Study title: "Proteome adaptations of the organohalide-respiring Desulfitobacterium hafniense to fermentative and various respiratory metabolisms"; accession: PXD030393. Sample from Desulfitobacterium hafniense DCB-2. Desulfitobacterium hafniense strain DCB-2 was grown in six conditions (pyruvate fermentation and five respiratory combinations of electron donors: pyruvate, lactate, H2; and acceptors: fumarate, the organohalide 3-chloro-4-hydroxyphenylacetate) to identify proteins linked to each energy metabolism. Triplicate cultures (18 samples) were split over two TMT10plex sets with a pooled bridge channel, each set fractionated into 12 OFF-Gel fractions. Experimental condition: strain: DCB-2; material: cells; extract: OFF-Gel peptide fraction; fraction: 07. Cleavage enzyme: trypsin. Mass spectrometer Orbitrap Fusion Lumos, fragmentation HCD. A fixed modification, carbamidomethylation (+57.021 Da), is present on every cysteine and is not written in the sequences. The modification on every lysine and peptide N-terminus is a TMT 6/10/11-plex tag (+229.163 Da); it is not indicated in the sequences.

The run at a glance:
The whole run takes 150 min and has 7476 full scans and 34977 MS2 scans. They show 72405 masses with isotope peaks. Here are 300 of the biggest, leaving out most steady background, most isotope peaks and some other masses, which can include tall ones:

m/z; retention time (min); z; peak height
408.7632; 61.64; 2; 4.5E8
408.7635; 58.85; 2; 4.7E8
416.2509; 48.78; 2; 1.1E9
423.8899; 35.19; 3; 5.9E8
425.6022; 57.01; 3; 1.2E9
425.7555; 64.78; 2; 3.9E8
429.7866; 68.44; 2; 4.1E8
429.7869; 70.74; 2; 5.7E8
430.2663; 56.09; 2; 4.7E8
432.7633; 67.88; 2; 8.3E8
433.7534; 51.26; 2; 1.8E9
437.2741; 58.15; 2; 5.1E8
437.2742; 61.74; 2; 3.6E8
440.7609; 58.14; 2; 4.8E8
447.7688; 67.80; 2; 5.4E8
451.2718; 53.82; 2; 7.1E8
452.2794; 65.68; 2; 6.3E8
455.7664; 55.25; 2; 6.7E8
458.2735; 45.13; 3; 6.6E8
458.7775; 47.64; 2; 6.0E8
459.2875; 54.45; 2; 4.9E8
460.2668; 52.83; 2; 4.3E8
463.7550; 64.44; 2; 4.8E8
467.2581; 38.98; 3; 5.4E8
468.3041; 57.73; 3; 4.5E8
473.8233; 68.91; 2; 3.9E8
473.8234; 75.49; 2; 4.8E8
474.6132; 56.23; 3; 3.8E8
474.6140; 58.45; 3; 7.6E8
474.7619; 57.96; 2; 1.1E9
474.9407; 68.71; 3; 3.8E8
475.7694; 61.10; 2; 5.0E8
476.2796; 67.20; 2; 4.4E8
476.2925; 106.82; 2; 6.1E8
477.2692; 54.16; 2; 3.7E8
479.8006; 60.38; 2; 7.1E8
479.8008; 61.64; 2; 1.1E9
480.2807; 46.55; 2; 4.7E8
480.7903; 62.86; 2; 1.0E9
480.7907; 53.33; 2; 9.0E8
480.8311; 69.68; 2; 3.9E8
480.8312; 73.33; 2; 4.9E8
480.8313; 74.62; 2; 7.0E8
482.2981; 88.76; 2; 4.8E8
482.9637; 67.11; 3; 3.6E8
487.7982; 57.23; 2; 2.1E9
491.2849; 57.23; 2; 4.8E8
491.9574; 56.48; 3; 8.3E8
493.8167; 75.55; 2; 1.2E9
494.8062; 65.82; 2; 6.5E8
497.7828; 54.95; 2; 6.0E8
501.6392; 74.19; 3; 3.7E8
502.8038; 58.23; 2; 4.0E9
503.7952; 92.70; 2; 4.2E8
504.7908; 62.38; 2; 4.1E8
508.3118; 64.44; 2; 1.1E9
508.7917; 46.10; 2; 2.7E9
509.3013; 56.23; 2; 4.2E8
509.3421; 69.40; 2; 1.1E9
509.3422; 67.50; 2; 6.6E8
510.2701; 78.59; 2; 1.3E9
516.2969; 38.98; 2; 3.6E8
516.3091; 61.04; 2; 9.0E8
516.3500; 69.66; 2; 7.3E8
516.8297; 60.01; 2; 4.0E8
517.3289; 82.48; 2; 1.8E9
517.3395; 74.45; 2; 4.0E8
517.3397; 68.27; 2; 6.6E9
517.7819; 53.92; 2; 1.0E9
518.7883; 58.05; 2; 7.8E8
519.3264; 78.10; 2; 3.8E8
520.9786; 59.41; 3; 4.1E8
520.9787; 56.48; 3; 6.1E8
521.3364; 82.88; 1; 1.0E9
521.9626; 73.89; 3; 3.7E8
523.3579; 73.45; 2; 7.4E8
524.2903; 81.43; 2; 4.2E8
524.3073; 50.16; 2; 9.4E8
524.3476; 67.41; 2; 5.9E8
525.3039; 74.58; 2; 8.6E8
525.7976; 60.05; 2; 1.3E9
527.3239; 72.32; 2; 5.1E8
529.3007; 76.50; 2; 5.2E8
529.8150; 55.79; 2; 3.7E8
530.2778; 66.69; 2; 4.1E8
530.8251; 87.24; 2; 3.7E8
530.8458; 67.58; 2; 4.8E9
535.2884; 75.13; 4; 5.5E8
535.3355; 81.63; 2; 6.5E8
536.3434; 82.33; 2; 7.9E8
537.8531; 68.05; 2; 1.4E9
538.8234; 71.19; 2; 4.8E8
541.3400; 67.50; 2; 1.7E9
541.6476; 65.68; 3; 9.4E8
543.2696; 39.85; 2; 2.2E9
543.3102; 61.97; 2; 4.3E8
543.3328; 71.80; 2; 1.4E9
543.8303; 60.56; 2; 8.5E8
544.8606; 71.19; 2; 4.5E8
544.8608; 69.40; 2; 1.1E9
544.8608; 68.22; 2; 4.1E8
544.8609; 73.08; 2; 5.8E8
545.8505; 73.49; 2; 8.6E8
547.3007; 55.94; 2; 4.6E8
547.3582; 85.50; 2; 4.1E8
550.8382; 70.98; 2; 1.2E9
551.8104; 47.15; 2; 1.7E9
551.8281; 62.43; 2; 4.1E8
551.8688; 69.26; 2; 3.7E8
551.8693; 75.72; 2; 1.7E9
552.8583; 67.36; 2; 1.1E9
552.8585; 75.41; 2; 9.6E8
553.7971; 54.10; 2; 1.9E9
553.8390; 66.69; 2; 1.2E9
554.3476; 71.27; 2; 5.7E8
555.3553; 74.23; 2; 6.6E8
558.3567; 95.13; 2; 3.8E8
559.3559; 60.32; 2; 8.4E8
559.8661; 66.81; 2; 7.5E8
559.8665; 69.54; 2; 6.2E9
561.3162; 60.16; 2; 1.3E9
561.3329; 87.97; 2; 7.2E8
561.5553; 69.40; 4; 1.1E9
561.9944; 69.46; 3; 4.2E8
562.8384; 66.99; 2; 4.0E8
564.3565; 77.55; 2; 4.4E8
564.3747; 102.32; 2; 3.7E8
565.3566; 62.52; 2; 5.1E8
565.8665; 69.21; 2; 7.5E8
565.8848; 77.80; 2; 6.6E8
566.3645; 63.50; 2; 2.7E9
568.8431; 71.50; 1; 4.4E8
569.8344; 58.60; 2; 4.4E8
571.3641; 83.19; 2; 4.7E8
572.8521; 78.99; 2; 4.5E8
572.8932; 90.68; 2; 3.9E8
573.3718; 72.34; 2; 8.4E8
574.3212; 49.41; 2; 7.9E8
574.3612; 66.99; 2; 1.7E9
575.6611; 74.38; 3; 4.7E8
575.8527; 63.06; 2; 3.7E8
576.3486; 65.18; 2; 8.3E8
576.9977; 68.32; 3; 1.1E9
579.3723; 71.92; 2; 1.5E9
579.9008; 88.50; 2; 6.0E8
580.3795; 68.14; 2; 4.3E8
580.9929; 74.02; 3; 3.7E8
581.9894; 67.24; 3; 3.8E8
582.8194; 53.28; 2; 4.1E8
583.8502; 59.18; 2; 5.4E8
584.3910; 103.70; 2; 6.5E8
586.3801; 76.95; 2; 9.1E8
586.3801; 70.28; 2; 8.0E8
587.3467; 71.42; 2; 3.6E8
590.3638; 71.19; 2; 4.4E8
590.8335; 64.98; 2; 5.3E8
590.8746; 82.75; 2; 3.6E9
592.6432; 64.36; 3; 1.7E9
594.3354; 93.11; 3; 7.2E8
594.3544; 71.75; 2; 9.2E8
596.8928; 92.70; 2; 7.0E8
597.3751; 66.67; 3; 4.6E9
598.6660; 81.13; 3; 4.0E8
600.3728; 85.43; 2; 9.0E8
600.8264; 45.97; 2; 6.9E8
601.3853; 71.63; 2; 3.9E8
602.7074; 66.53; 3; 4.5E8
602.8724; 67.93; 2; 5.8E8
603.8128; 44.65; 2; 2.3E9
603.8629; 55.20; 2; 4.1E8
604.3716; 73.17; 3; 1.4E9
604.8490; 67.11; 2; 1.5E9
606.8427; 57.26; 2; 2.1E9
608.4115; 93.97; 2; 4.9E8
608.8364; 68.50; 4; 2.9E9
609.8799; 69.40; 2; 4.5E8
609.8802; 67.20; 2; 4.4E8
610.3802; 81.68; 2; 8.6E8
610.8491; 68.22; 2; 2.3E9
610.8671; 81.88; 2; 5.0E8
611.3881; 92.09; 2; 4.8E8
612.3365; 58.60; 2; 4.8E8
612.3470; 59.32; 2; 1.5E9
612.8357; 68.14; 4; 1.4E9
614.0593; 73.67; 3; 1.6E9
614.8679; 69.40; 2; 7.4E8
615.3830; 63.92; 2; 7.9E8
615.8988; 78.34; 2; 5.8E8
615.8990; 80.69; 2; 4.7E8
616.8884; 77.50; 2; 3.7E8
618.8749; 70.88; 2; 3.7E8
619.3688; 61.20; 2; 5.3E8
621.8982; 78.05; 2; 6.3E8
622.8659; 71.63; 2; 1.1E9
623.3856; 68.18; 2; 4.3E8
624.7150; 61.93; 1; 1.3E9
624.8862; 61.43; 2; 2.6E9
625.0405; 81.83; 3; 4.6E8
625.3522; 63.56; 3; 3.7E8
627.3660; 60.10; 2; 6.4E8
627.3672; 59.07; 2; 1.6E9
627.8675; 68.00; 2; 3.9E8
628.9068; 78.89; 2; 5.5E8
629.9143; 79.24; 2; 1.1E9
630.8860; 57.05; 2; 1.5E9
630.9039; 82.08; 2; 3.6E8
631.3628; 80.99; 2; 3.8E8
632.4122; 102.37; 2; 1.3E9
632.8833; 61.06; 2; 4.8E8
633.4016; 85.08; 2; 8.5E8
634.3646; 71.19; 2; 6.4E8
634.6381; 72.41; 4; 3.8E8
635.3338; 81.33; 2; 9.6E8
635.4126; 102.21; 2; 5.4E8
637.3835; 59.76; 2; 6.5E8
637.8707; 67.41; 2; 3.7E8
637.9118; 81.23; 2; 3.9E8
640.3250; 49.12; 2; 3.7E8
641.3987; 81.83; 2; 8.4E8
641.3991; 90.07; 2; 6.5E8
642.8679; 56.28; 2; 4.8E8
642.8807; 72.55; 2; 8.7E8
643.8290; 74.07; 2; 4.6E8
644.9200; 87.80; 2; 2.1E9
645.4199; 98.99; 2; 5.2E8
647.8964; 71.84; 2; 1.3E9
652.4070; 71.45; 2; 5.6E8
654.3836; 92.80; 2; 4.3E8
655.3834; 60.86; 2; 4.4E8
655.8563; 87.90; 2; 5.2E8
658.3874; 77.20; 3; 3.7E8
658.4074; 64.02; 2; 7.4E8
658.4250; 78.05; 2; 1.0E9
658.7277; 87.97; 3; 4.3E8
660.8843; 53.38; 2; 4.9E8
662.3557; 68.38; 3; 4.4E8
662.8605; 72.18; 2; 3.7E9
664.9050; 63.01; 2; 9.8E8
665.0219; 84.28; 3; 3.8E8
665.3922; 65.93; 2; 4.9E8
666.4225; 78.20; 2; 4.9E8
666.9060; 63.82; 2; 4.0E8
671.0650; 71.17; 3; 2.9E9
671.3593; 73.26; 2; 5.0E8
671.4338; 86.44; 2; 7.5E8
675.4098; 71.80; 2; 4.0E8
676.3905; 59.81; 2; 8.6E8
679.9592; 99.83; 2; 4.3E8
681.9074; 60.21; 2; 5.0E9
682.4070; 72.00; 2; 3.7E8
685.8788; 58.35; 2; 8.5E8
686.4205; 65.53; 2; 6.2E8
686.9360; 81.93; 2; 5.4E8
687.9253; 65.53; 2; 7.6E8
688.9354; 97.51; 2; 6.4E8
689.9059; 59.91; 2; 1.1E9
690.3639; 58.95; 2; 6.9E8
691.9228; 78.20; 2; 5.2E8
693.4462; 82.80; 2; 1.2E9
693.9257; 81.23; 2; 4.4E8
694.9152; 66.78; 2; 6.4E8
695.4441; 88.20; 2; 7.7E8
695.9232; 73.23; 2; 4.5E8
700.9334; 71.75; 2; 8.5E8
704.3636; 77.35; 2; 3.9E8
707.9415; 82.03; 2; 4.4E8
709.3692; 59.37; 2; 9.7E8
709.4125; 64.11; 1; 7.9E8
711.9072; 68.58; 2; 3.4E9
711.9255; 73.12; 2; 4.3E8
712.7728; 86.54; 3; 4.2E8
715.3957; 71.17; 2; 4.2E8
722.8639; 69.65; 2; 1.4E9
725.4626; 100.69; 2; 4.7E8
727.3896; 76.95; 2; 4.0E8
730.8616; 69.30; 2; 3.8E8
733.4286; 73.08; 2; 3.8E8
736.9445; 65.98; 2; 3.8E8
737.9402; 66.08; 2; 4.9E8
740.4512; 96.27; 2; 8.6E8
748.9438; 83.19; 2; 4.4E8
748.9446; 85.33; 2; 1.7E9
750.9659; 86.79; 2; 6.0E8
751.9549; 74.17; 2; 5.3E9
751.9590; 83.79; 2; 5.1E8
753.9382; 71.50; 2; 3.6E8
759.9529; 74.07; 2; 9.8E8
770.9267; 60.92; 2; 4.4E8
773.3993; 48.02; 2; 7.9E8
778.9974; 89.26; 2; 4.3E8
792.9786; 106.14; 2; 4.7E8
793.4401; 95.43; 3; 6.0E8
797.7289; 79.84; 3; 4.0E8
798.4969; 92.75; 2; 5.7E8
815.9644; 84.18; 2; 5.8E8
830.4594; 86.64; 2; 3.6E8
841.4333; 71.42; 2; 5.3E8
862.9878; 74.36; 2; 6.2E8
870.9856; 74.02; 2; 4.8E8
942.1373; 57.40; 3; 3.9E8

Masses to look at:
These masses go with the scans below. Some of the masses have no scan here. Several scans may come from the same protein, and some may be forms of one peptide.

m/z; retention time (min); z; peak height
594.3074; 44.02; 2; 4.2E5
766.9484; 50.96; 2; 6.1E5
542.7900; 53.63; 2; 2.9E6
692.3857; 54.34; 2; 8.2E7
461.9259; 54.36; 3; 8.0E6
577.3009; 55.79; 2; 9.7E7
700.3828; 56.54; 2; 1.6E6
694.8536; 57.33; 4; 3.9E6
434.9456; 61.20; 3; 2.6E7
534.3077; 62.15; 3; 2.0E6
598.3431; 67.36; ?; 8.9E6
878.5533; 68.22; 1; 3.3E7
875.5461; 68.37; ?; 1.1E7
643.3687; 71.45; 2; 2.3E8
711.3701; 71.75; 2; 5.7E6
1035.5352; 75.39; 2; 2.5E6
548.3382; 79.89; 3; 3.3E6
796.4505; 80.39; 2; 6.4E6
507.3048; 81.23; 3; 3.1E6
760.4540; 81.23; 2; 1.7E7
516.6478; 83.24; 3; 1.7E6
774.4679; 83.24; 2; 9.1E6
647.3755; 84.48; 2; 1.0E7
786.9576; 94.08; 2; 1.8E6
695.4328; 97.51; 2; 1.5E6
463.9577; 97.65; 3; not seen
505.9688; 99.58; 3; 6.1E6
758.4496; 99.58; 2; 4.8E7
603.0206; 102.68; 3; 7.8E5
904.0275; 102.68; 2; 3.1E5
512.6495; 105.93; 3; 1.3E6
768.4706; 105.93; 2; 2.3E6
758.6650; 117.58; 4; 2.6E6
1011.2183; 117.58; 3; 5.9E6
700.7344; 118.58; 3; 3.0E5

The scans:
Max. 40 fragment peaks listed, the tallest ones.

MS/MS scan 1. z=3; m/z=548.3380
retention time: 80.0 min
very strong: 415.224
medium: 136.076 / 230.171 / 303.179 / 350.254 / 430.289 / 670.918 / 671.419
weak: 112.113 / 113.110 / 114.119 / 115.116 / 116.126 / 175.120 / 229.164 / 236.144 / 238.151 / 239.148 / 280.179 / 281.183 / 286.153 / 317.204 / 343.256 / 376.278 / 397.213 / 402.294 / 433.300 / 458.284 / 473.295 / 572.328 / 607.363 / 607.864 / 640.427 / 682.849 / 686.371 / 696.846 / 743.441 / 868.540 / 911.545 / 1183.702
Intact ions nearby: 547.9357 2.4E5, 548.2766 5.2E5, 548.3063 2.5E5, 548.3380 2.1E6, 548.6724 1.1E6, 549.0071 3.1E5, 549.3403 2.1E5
Peptide call: SLPLIDKDQR - 0.99
Labelled peaks: 303.179 y2; 230.171 tag ion; 671.419 b8++ isotope; 430.289 b2; 670.918 b8++; 317.204 b1; 640.427 b4; 911.545 int(PLIDKD); 175.120 y1; 607.864 y8++ isotope; 868.540 b6; 286.153 y2-NH3; 402.294 a2; 607.363 y8++

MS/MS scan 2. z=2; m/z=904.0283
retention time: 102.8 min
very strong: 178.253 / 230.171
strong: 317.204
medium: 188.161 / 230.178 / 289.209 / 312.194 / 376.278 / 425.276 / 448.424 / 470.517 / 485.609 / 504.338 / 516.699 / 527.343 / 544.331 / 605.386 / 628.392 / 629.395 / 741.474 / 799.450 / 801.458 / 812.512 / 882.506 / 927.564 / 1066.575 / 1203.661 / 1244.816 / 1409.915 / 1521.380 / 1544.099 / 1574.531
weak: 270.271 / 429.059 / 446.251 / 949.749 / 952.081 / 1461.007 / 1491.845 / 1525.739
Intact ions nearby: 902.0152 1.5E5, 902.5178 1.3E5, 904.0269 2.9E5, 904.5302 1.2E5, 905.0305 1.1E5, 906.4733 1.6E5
Peptide call: SPLTLANEFTQK - 0.99
Labelled peaks: 230.171 tag ion; 317.204 b1; 376.278 y1; 289.209 a1; 605.386 y3; 628.392 b4; 312.194 int(PLT); 527.343 b3; 741.474 b5; 504.338 y2; 1066.575 y7; 425.276 int(PLTL); 812.512 b6

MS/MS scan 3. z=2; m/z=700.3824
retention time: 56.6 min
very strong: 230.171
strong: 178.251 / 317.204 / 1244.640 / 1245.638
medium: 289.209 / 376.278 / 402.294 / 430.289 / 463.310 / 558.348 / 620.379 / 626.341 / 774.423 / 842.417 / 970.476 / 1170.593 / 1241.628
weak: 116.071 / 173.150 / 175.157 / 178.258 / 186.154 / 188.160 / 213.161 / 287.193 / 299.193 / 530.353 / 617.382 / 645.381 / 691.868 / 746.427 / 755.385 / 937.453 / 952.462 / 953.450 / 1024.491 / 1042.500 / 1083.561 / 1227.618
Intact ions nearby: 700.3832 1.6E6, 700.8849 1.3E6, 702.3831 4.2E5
Peptide call: SIQSEM(+31.99)SK - 0.90
Labelled peaks: 230.171 tag ion; 317.204 b1; 558.348 b3; 430.289 b2; 842.417 y5; 402.294 a2; 289.209 a1; 970.476 y6; 376.278 y1; 774.423 b5; 463.310 y2; 626.341 y3; 1083.561 y7; 645.381 b4; 953.450 y6-NH3; 746.427 a5; 530.353 a3; 937.453 b6; 755.385 y4; 952.462 y6-H2O; 1024.491 b7; 691.868 precursor-NH3++; 617.382 a4

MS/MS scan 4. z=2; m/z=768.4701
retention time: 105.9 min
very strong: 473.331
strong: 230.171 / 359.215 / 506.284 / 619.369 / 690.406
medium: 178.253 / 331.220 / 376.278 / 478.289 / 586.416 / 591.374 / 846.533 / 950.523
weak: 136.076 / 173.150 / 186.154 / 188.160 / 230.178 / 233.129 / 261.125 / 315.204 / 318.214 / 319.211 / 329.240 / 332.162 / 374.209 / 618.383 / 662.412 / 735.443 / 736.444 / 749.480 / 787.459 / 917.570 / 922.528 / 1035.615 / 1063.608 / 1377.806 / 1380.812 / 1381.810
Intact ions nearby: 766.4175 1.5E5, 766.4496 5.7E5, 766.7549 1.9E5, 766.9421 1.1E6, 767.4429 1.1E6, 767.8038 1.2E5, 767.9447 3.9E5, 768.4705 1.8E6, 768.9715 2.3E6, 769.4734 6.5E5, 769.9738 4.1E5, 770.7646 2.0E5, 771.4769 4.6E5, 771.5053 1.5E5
Peptide call: EFLAPYLPK - 0.99
Labelled peaks: 473.331 y2; 506.284 b2; 619.369 b3; 690.406 b4; 230.171 tag ion; 359.215 b1; 846.533 y5; 591.374 a3; 478.289 a2; 950.523 b6; 376.278 y1; 331.220 a1; 586.416 y3; 1063.608 b7; 261.125 int(PY); 917.570 y6; 233.129 int(PY-CO); 922.528 a6; 662.412 a4; 1035.615 a7; 332.162 int(APY); 787.459 b5; 374.209 int(PYL); 749.480 y4; 136.076 immonium Y

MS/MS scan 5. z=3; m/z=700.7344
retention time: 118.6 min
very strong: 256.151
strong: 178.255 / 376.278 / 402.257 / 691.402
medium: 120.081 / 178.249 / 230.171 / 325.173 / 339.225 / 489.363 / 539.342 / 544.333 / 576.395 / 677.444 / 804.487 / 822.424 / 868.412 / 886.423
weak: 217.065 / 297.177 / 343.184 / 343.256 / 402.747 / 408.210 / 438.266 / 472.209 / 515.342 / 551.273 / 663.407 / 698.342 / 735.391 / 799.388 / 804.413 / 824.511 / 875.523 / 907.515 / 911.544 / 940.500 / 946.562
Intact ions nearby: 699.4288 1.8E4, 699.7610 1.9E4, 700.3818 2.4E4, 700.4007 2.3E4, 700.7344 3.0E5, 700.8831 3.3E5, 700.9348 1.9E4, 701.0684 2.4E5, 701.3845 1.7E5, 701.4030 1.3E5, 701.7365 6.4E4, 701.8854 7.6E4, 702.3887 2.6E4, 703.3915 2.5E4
Peptide call: ISNFIAATLTANDYK - 0.99
Labelled peaks: 376.278 y1; 691.402 b4; 230.171 tag ion; 822.424 y5-NH3; 539.342 y2; 120.081 immonium F; 804.487 b5; 544.333 b3; 875.523 b6; 343.256 b1; 940.500 y6; 946.562 b7; 663.407 a4

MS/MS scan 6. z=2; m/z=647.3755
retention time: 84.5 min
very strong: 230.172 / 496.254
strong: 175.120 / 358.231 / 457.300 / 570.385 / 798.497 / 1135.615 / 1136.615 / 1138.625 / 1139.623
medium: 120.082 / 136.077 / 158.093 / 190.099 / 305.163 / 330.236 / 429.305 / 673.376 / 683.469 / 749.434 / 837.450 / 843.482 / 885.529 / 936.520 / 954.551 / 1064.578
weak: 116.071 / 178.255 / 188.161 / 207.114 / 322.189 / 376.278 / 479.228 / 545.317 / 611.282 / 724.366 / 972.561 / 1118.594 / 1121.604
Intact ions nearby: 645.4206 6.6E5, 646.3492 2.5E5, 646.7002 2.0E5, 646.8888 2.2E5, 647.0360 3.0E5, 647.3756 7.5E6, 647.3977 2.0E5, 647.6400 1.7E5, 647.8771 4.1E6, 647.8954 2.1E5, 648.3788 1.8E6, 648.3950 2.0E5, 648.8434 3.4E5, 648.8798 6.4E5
Peptide call: LSDAGIGIYR - 0.90
Labelled peaks: 230.172 tag ion; 175.120 y1; 158.093 y1-NH3; 749.434 y7; 843.482 b7; 136.077 immonium Y; 673.376 b5; 545.317 b3

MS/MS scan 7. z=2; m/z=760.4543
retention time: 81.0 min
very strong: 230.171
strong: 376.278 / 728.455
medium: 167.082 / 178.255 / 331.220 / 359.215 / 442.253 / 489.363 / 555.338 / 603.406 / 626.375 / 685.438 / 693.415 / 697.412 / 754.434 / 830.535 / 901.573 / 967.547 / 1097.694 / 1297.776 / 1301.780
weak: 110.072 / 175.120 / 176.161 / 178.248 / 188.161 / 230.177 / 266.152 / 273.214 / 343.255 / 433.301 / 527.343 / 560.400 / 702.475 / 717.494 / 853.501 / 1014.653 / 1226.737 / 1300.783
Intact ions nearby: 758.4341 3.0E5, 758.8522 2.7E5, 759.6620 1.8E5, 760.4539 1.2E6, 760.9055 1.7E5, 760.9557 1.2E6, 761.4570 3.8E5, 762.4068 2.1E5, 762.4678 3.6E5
Peptide call: EM(+15.99)LAAGVNLK - 0.99
Labelled peaks: 230.171 tag ion; 728.455 precursor-CH4SO++; 376.278 y1; 359.215 b1; 442.253 b2-CH4SO; 754.434 b6-CH4SO; 830.535 y6; 603.406 y3; 626.375 b4-CH4SO; 331.220 a1; 697.412 b5-CH4SO; 555.338 b3-CH4SO; 901.573 y7; 489.363 y2; 967.547 b8-CH4SO; 1097.694 y9-CH4SO; 853.501 b7-CH4SO; 1014.653 y8; 702.475 y4

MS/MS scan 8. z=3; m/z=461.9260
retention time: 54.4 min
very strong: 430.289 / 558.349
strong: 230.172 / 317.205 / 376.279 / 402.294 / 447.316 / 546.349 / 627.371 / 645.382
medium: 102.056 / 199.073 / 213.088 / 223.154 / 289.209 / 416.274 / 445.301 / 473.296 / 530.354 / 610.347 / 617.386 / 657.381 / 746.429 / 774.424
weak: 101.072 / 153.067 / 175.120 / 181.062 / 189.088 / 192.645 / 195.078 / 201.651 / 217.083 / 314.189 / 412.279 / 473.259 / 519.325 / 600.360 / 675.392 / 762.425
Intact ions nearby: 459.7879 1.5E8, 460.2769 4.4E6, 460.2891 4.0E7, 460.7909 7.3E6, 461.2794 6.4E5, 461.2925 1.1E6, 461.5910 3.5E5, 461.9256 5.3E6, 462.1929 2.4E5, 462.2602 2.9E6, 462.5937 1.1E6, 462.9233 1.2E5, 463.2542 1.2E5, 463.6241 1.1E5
Relative to scan 3, this peptide measures about 15.99 Da lighter. Recurring here: that scan's b1, b2, b3, b4, b5 and y1. Moved by the same mass: that scan's y3 to 610.347.
Peptide call: SIQSEM(+15.99)SK - 0.99
Labelled peaks: 430.289 b2; 558.349 b3; 317.205 b1; 546.349 y3-CH4SO; 376.279 y1; 230.172 tag ion; 627.371 b4-H2O; 645.382 b4; 402.294 a2; 610.347 y3; 445.301 y2-H2O; 102.056 immonium E; 774.424 b5; 223.154 y2-H2O++; 530.354 a3; 617.386 a4; 746.429 a5; 199.073 int(SE-H2O); 289.209 a1; 762.425 y5-CH4SO; 101.072 immonium Q; 675.392 y4-CH4SO; 412.279 b2-H2O; 217.083 int(SE); 189.088 int(SE-CO)

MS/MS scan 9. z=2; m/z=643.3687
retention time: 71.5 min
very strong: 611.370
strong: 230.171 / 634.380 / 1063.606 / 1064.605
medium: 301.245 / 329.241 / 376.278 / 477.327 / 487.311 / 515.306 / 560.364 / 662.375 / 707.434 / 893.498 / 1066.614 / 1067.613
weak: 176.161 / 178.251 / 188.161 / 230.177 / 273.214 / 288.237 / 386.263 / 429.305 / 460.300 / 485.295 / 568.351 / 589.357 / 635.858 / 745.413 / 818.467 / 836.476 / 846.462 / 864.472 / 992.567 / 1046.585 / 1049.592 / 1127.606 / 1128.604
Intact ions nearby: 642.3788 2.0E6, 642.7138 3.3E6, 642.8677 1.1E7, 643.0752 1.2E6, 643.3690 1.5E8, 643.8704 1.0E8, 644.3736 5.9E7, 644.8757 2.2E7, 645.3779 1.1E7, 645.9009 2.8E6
Peptide call: VGEFM(+15.99)TK - 0.99
Labelled peaks: 611.370 precursor-CH4SO++; 230.171 tag ion; 634.380 a4; 376.278 y1; 515.306 b3; 893.498 y6-CH4SO; 301.245 a1; 329.241 b1; 560.364 y3-CH4SO; 662.375 b4; 487.311 a3; 707.434 y4-CH4SO; 477.327 y2; 386.263 b2; 460.300 y2-NH3; 745.413 b5-CH4SO; 846.462 b6-CH4SO; 836.476 y5-CH4SO

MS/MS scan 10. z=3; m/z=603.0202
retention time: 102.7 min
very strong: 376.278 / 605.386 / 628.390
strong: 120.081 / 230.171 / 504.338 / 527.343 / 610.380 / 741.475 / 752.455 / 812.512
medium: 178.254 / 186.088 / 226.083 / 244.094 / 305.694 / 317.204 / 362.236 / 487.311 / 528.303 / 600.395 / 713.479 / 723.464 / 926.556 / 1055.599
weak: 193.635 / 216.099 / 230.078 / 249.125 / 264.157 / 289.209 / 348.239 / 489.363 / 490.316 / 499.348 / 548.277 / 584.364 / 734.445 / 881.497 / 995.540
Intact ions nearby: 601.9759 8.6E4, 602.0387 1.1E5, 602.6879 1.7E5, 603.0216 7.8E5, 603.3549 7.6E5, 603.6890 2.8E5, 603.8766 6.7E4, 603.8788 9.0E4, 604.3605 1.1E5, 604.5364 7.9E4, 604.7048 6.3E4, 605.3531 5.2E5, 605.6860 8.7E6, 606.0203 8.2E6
Same neutral mass as scan 2, at another charge and at about the same time. Recurring here: scan 2's b1, b3, b4, b5, b6, y1, y2 and y3.
Peptide call: SPLTLANEFTQK - 0.99
Labelled peaks: 628.390 b4; 376.278 y1; 605.386 y3; 504.338 y2; 610.380 b4-H2O; 230.171 tag ion; 741.475 b5; 120.081 immonium F; 812.512 b6; 527.343 b3; 752.455 y4; 317.204 b1; 487.311 y2-NH3; 926.556 b7; 244.094 int(NE); 226.083 int(NE-H2O); 1055.599 b8; 600.395 a4; 723.464 b5-H2O; 186.088 int(AN); 713.479 a5; 499.348 a3; 249.125 int(FT); 995.540 y6; 289.209 a1; 881.497 y5; 216.099 int(NE-CO); 734.445 y4-H2O

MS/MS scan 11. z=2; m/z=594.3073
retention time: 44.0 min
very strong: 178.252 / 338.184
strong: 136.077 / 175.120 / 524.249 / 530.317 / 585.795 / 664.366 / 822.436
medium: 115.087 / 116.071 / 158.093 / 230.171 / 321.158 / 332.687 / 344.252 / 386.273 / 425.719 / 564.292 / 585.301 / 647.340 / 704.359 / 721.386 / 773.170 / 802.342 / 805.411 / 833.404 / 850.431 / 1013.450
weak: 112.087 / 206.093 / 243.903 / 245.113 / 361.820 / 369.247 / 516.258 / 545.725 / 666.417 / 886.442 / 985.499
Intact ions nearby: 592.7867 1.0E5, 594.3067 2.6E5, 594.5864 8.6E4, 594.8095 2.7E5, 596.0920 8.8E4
Peptide call: RYDGEYR - 0.75
Labelled peaks: 338.184 y2; 585.795 precursor-NH3++; 175.120 y1; 524.249 y4; 136.077 immonium Y; 664.366 b3; 822.436 a5; 321.158 y2-NH3; 158.093 y1-NH3; 850.431 b5; 230.171 tag ion; 647.340 b3-NH3; 833.404 b5-NH3; 721.386 b4; 704.359 b4-NH3; 425.719 b5++; 585.301 precursor-H2O++; 386.273 b1; 802.342 y6; 112.087 immonium R-NH3

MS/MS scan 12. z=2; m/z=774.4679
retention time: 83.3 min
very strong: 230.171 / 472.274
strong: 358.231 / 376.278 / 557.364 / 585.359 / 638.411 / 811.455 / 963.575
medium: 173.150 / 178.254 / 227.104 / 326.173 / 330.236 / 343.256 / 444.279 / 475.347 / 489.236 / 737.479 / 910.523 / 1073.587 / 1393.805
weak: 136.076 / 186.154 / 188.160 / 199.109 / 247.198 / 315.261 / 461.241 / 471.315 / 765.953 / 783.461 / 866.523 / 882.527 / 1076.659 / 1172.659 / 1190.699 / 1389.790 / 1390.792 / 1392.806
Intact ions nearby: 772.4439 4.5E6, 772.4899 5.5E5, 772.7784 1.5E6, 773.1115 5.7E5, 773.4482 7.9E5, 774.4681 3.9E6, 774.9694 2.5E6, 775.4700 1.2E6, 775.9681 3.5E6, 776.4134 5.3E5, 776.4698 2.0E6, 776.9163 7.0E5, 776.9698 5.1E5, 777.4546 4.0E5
Peptide call: QNLPEVYVK - 0.99
Labelled peaks: 472.274 b2; 230.171 tag ion; 963.575 y6; 557.364 a3; 376.278 y1; 358.231 b1; 585.359 b3; 811.455 b5; 638.411 y3; 475.347 y2; 330.236 a1; 227.104 int(PE); 444.279 a2; 910.523 b6; 326.173 int(PEV); 737.479 y4; 1073.587 b7; 489.236 int(PEVY); 882.527 a6; 1172.659 b8; 1190.699 y8; 783.461 a5; 866.523 y5; 136.076 immonium Y; 1076.659 y7; 199.109 int(PE-CO); 765.953 precursor-NH3++

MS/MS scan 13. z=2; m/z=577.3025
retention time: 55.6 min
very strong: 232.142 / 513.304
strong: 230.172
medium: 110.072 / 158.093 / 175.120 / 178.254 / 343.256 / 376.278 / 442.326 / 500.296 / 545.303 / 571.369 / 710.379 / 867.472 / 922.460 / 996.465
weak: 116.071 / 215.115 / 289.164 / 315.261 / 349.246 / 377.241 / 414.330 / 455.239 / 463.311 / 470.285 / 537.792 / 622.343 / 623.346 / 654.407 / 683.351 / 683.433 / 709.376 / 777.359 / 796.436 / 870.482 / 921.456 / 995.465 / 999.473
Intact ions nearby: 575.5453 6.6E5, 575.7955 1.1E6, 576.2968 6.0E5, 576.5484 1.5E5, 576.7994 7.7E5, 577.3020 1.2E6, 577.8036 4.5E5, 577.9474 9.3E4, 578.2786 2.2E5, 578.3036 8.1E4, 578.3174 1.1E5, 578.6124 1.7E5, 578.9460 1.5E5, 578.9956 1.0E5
Peptide call: LVEM(+15.99)M(+15.99)GGR - 0.99
Labelled peaks: 232.142 y2; 230.172 tag ion; 545.303 precursor-CH4SO++; 175.120 y1; 922.460 b6; 442.326 b2; 571.369 b3; 343.256 b1; 158.093 y1-NH3; 215.115 y2-NH3; 414.330 a2; 315.261 a1; 654.407 b4-CH4SO; 289.164 y3

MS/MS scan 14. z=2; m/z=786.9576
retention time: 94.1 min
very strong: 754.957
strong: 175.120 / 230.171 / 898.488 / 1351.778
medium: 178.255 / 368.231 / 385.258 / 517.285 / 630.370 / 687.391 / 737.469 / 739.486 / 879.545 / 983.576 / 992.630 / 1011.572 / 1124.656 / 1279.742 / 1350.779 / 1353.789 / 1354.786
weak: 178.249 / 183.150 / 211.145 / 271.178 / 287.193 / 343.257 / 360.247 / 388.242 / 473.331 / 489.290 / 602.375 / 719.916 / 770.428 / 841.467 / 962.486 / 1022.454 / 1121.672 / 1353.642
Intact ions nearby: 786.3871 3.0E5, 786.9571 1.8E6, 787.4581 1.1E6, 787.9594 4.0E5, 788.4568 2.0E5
Peptide call: GTELGM(+15.99)AGLIPLR - 0.99
Labelled peaks: 754.957 precursor-CH4SO++; 230.171 tag ion; 175.120 y1; 898.488 b8-CH4SO; 1011.572 b9-CH4SO; 368.231 y3-NH3; 517.285 b3; 739.486 y7; 992.630 y10-CH4SO; 385.258 y3; 687.391 b5; 879.545 y9-CH4SO; 630.370 b4; 1124.656 b10-CH4SO; 388.242 b2; 602.375 a4; 489.290 a3; 770.428 b6-CH4SO; 360.247 a2; 287.193 b1; 962.486 b8; 271.178 y2-NH3; 841.467 b7-CH4SO; 1121.672 y11-CH4SO

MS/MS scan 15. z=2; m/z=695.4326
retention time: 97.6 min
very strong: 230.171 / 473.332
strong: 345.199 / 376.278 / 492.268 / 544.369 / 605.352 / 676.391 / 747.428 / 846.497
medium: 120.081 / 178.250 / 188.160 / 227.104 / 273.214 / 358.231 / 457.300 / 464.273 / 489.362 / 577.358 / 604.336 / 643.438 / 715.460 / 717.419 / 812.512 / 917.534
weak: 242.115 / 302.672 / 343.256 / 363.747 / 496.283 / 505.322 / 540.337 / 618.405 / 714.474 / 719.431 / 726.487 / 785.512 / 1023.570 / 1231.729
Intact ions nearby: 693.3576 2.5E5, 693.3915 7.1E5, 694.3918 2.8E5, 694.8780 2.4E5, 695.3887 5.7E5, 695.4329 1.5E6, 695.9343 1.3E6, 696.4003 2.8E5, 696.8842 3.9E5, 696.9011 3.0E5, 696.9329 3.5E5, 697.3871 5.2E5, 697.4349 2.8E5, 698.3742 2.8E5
Peptide call: DFLAAVAPK - 0.99
Labelled peaks: 473.332 y2; 230.171 tag ion; 747.428 b5; 376.278 y1; 676.391 b4; 345.199 b1; 605.352 b3; 492.268 b2; 846.497 b6; 544.369 y3; 464.273 a2; 917.534 b7; 120.081 immonium F; 577.358 a3; 643.438 y4; 719.431 a5; 714.474 y5; 785.512 y6

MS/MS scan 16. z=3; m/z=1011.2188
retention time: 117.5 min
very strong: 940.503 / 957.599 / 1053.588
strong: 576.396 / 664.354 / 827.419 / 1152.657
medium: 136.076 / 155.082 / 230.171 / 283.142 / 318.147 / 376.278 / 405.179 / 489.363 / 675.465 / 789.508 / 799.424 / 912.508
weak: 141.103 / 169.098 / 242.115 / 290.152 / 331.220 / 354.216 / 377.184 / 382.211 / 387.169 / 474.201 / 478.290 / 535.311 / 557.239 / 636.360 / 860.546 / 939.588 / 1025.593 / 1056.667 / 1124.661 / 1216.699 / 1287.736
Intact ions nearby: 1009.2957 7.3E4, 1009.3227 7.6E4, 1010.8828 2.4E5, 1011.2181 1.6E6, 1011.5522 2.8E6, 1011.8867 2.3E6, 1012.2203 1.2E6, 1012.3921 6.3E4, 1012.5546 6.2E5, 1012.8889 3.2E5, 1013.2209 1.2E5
Peptide call: TFGEYLLVPGYSSTACVPANVSLK - 0.99
Labelled peaks: 957.599 y7; 1053.588 b7; 940.503 b6; 827.419 b5; 1152.657 b8; 576.396 y3; 664.354 b4; 376.278 y1; 283.142 int(PAN); 230.171 tag ion; 489.363 y2; 136.076 immonium Y; 789.508 y5; 405.179 int(PGYS); 912.508 a6; 155.082 int(PG); 318.147 int(PGY); 675.465 y4; 799.424 a5; 1216.699 y9; 1056.667 y8; 1025.593 a7; 860.546 y6; 1124.661 a8; 382.211 int(VPAN); 478.290 b2; 169.098 int(PA); 636.360 a4; 331.220 b1; 1287.736 y10; 535.311 b3; 141.103 int(PA-CO); 939.588 y7-H2O

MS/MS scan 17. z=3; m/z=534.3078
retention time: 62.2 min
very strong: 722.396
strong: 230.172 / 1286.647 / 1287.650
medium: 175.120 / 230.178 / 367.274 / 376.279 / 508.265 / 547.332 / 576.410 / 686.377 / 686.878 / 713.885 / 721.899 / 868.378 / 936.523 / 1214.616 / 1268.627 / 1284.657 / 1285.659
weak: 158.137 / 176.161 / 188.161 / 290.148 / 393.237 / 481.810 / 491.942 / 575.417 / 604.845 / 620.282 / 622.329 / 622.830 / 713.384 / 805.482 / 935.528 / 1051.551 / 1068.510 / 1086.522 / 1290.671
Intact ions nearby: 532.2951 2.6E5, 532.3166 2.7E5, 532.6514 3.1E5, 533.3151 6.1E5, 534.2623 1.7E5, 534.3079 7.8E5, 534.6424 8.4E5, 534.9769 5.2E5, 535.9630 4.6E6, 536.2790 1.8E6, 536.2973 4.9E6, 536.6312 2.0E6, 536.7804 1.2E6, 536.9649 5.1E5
Peptide call: YDMGGDKK - 0.99
Labelled peaks: 230.172 tag ion; 508.265 b2; 376.279 y1; 868.378 b6; 547.332 y6++; 367.274 y2++; 393.237 b1; 604.845 y7++; 481.810 y5++

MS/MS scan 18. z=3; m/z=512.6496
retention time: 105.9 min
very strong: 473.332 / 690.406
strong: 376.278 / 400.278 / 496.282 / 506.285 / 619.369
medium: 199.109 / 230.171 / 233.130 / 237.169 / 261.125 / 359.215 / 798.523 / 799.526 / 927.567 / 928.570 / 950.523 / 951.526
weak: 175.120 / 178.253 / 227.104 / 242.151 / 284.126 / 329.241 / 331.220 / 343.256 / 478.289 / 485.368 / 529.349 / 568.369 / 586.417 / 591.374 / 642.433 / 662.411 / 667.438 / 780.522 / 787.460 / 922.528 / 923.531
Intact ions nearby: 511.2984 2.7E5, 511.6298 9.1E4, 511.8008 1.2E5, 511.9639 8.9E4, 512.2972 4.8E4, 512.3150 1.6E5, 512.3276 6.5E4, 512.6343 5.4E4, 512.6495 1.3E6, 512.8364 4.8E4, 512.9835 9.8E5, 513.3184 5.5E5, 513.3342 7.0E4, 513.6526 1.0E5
The same neutral mass as scan 4, at another charge and at about the same time. The peaks in common include scan 4's b2, b3, b4, b5, b6, y1, y2 and y3.
Peptide call: EFLAPYLPK - 0.99
Labelled peaks: 473.332 y2; 690.406 b4; 619.369 b3; 376.278 y1; 506.285 b2; 230.171 tag ion; 237.169 y2++; 233.130 int(PY-CO); 359.215 b1; 951.526 b6 isotope; 950.523 b6; 261.125 int(PY); 591.374 a3; 922.528 a6; 478.289 a2; 787.460 b5; 662.411 a4; 586.417 y3; 331.220 a1

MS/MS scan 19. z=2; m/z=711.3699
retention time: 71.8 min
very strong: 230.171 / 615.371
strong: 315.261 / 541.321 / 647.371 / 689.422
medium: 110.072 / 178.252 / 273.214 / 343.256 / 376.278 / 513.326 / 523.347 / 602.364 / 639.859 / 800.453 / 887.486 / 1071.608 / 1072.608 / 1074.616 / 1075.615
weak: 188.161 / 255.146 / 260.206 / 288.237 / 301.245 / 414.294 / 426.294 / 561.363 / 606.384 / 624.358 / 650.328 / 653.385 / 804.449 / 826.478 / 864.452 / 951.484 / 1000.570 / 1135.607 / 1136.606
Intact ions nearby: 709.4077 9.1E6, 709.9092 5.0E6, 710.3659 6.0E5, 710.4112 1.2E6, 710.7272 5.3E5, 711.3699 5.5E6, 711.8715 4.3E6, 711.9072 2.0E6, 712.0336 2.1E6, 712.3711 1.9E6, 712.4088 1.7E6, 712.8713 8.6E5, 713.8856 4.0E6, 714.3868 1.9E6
Peptide call: unassigned

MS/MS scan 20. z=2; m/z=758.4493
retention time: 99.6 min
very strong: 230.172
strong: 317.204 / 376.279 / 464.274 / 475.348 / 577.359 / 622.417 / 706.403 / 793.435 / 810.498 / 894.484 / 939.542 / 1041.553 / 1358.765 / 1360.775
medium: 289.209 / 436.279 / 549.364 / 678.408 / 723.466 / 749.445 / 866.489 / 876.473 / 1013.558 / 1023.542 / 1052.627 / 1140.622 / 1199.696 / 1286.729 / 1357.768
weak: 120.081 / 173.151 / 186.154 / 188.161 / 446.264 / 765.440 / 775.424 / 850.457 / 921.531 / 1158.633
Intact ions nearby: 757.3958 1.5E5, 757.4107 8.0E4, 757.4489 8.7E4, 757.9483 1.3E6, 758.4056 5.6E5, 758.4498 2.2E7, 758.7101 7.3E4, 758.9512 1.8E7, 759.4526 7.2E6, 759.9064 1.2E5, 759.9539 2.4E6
Peptide call: SFLESTFVK - 0.99
Labelled peaks: 230.172 tag ion; 376.279 y1; 706.403 b4; 464.274 b2; 317.204 b1; 577.359 b3; 810.498 y5; 894.484 b6; 793.435 b5; 475.348 y2; 1041.553 b7; 622.417 y3; 939.542 y6; 436.279 a2; 876.473 b6-H2O; 1140.622 b8; 723.466 y4; 1023.542 b7-H2O; 549.364 a3; 289.209 a1; 1052.627 y7; 1013.558 a7; 678.408 a4; 866.489 a6; 749.445 precursor-H2O++; 1199.696 y8; 120.081 immonium F; 775.424 b5-H2O; 765.440 a5; 446.264 b2-H2O; 921.531 y6-H2O

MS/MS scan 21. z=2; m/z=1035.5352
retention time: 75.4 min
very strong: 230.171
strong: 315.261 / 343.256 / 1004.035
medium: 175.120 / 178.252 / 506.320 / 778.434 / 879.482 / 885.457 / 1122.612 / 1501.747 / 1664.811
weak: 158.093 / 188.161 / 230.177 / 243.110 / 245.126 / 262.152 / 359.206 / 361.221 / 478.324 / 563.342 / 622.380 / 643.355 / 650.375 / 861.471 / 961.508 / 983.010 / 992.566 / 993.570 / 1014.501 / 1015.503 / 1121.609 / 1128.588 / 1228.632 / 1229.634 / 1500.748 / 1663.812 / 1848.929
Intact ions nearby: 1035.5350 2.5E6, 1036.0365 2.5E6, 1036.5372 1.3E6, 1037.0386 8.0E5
Peptide call: IYGSQTIENQAQM(+15.99)VSR - 0.99
Labelled peaks: 230.171 tag ion; 343.256 b1; 315.261 a1; 879.482 b6; 175.120 y1; 506.320 b2; 885.457 y8-CH4SO; 778.434 b5; 1122.612 b8 isotope; 1121.609 b8; 650.375 b4; 993.570 b7 isotope; 361.221 y3; 563.342 b3; 1015.503 y9-CH4SO isotope; 262.152 y2; 992.566 b7; 245.126 y2-NH3; 622.380 a4; 1229.634 y11-CH4SO isotope; 1663.812 y15-CH4SO; 1014.501 y9-CH4SO; 861.471 b6-H2O; 1500.748 y14-CH4SO; 643.355 y6-CH4SO; 478.324 a2; 158.093 y1-NH3; 1228.632 y11-CH4SO

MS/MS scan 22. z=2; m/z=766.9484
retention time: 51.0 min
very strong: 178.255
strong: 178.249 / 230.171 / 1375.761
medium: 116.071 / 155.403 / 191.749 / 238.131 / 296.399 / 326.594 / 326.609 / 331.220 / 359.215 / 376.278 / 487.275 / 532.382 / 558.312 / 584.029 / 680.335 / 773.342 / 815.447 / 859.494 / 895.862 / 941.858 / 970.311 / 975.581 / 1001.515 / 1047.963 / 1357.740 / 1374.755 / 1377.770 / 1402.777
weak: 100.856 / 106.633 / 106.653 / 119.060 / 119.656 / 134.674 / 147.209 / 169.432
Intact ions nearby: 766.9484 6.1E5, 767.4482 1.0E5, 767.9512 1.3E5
Peptide call: EQAVASADRK - 0.99
Labelled peaks: 230.171 tag ion; 376.278 y1; 1001.515 b8; 558.312 b3; 359.215 b1; 487.275 b2; 975.581 y7; 532.382 y2; 815.447 b6; 859.494 y6-NH3; 331.220 a1

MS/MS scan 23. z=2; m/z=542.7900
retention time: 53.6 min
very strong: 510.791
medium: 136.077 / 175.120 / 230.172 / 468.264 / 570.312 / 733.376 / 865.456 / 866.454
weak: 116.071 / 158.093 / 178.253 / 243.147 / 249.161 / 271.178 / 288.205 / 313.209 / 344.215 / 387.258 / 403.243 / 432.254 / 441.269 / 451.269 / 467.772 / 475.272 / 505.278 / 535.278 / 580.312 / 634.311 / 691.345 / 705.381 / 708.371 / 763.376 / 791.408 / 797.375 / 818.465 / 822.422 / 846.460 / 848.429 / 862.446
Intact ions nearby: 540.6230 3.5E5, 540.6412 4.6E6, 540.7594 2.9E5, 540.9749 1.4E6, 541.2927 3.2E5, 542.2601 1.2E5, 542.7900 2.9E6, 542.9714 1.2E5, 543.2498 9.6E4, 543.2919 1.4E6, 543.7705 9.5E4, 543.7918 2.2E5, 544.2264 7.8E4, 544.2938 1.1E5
Peptide call: M(+15.99)TGDFIR - 0.70
Labelled peaks: 510.791 precursor-CH4SO++; 175.120 y1; 733.376 b5-CH4SO; 230.172 tag ion; 708.371 y6; 158.093 y1-NH3; 846.460 b6-CH4SO; 271.178 y2-NH3; 535.278 b3; 797.375 b5; 691.345 y6-NH3; 288.205 y2

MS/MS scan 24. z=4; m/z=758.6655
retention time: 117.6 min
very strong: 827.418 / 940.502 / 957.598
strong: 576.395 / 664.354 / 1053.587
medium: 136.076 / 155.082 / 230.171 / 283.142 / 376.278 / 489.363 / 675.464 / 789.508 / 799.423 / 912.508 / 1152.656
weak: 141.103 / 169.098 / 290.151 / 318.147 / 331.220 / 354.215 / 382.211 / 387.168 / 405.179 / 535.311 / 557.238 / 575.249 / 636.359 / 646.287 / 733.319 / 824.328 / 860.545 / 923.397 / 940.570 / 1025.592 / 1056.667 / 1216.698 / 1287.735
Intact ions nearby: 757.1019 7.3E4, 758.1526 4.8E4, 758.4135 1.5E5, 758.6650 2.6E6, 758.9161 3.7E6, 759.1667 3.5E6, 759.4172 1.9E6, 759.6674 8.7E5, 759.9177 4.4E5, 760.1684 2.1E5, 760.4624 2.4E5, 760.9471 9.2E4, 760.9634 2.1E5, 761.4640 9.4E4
Same neutral mass as scan 16, in a different charge state and at about the same time. The peaks in common include that scan's y3, y4, y5, y6, y7, y8, y9 and y10.
Peptide call: TFGEYLLVPGYSSTACVPANVSLK - 0.99
Labelled peaks: 940.502 b6; 827.418 b5; 957.598 y7; 1053.587 b7; 576.395 y3; 664.354 b4; 376.278 y1; 136.076 immonium Y; 1152.656 b8; 489.363 y2; 283.142 int(PAN); 799.423 a5; 789.508 y5; 675.464 y4; 230.171 tag ion; 912.508 a6; 155.082 int(PG); 405.179 int(PGYS); 318.147 int(PGY); 860.545 y6; 1216.698 y9; 169.098 int(PA); 636.359 a4; 1056.667 y8; 382.211 int(VPAN); 141.103 int(PA-CO); 940.570 y7-NH3; 1025.592 a7; 331.220 b1; 1287.735 y10; 535.311 b3

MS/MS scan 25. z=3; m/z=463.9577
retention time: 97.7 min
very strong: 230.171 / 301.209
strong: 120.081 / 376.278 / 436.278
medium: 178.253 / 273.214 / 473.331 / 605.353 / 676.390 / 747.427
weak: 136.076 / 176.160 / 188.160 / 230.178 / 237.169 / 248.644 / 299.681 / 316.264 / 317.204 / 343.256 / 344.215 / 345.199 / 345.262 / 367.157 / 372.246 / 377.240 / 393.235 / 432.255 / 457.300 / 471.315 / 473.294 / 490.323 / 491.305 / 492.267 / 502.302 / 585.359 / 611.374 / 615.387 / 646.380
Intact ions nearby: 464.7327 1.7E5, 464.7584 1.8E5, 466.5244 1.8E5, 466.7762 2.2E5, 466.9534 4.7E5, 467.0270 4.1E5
Same neutral mass as scan 15, at another charge and at about the same time. The peaks in common include scan 15's b1, b2, b3, b4, b5, y1 and y2.
Peptide call: DFLAAVAPK - 0.99
Labelled peaks: 230.171 tag ion; 120.081 immonium F; 376.278 y1; 473.331 y2; 676.390 b4; 747.427 b5; 605.353 b3; 237.169 y2++; 492.267 b2; 345.199 b1; 317.204 a1

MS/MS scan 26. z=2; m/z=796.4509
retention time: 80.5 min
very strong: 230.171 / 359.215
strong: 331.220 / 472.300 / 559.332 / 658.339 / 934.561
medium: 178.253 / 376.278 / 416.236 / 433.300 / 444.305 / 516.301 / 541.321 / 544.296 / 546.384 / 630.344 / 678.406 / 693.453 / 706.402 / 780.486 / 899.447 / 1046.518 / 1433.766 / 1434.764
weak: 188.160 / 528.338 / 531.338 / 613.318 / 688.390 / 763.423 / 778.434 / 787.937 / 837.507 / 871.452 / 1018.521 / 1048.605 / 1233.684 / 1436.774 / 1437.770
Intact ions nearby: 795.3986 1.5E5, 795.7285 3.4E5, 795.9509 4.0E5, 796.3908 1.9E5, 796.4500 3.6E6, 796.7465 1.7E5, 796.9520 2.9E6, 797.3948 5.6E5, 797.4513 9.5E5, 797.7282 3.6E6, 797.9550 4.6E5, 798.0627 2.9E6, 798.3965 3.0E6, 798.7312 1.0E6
Peptide call: EGQNPGSFLGK - 0.99
Labelled peaks: 230.171 tag ion; 359.215 b1; 934.561 y7; 658.339 b4; 331.220 a1; 544.296 b3; 433.300 y2; 630.344 a4; 516.301 a3; 376.278 y1; 546.384 y3; 899.447 b7; 416.236 b2; 693.453 y4; 1046.518 b8; 780.486 y5; 1048.605 y8; 1018.521 a8; 787.937 precursor-NH3++; 1233.684 y10; 837.507 y6; 871.452 a7

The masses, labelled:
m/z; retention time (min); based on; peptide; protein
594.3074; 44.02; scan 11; RYDGEYR (uncertain); Circadian input-output histidine kinase CikA (B8FWP4), if the peptide is right
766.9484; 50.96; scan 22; EQAVASADRK; hisZ
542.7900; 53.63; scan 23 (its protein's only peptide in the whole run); M(+15.99)TGDFIR (uncertain); DUF2935 domain-containing protein (B8G255), if the peptide is right (rests on one peptide)
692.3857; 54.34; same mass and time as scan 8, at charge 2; SIQSEM(+15.99)SK; CRISPR-associated protein TM1801 (B8FSK8)
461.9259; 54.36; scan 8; SIQSEM(+15.99)SK; CRISPR-associated protein TM1801 (B8FSK8)
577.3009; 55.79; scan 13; LVEM(+15.99)M(+15.99)GGR; Circadian input-output histidine kinase CikA (B8FWP4)
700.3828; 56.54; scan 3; SIQSEM(+31.99)SK; CRISPR-associated protein TM1801 (B8FSK8)
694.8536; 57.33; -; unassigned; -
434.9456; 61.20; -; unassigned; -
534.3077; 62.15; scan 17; YDMGGDKK; IMP dehydrogenase (B8G1I1)
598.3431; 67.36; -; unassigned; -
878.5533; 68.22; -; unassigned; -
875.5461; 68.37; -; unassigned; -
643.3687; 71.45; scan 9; VGEFM(+15.99)TK; IMP dehydrogenase (B8G1I1)
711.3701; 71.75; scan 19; unassigned; -
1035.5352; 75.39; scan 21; IYGSQTIENQAQM(+15.99)VSR; IMP dehydrogenase (B8G1I1)
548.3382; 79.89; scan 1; SLPLIDKDQR; IMP dehydrogenase (B8G1I1)
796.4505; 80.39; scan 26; EGQNPGSFLGK; Beta-lactamase domain protein (B8FZX1)
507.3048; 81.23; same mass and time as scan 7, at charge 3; EM(+15.99)LAAGVNLK; Beta-lactamase domain protein (B8FZX1)
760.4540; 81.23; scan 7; EM(+15.99)LAAGVNLK; Beta-lactamase domain protein (B8FZX1)
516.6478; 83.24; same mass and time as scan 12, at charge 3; QNLPEVYVK; CRISPR-associated protein TM1801 (B8FSK8)
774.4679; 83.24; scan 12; QNLPEVYVK; CRISPR-associated protein TM1801 (B8FSK8)
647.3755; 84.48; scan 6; LSDAGIGIYR; Beta-lactamase domain protein (B8FZX1)
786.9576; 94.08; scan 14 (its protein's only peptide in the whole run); GTELGM(+15.99)AGLIPLR; Ribosomal RNA small subunit methyltransferase E (B8FUN1) (rests on one peptide)
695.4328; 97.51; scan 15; DFLAAVAPK; Beta-lactamase domain protein (B8FZX1)
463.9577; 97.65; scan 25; DFLAAVAPK; Beta-lactamase domain protein (B8FZX1)
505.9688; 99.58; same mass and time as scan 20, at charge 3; SFLESTFVK; CRISPR-associated protein TM1801 (B8FSK8)
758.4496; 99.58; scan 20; SFLESTFVK; CRISPR-associated protein TM1801 (B8FSK8)
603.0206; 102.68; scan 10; SPLTLANEFTQK; Circadian input-output histidine kinase CikA (B8FWP4)
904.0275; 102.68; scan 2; SPLTLANEFTQK; Circadian input-output histidine kinase CikA (B8FWP4)
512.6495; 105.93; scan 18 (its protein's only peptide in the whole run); EFLAPYLPK; gcvPB (rests on one peptide)
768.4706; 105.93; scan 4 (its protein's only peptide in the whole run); EFLAPYLPK; gcvPB (rests on one peptide)
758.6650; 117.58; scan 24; TFGEYLLVPGYSSTACVPANVSLK; IMP dehydrogenase (B8G1I1)
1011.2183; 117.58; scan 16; TFGEYLLVPGYSSTACVPANVSLK; IMP dehydrogenase (B8G1I1)
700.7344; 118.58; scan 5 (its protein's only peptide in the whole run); ISNFIAATLTANDYK; Stage 0 sporulation protein A homolog (B8FXM6) (rests on one peptide)

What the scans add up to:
- Scans 1, 9, 16, 17, 21 and 24: 5 peptides of IMP dehydrogenase (Dhaf_3214, B8G1I1). These scans cover residues 11-34, 80-95, 163-169, 196-205 and 419-426 of its 503 residues.
- Scans 2, 10 and 13: 2 peptides of Circadian input-output histidine kinase CikA (Dhaf_4541, B8FWP4). These scans cover residues 185-196 and 599-606 of its 896 residues. Scan 11 may belong here too.
- Scans 3, 8, 12 and 20: 3 peptides of CRISPR-associated protein TM1801 (Dhaf_2185, B8FSK8). These scans cover residues 63-71, 88-95 and 104-112 of its 294 residues.
- Scans 6, 7, 15, 25 and 26: 4 peptides of Beta-lactamase domain protein (Dhaf_1135, B8FZX1). These scans cover residues 42-52, 227-236, 254-262 and 285-294 of its 320 residues.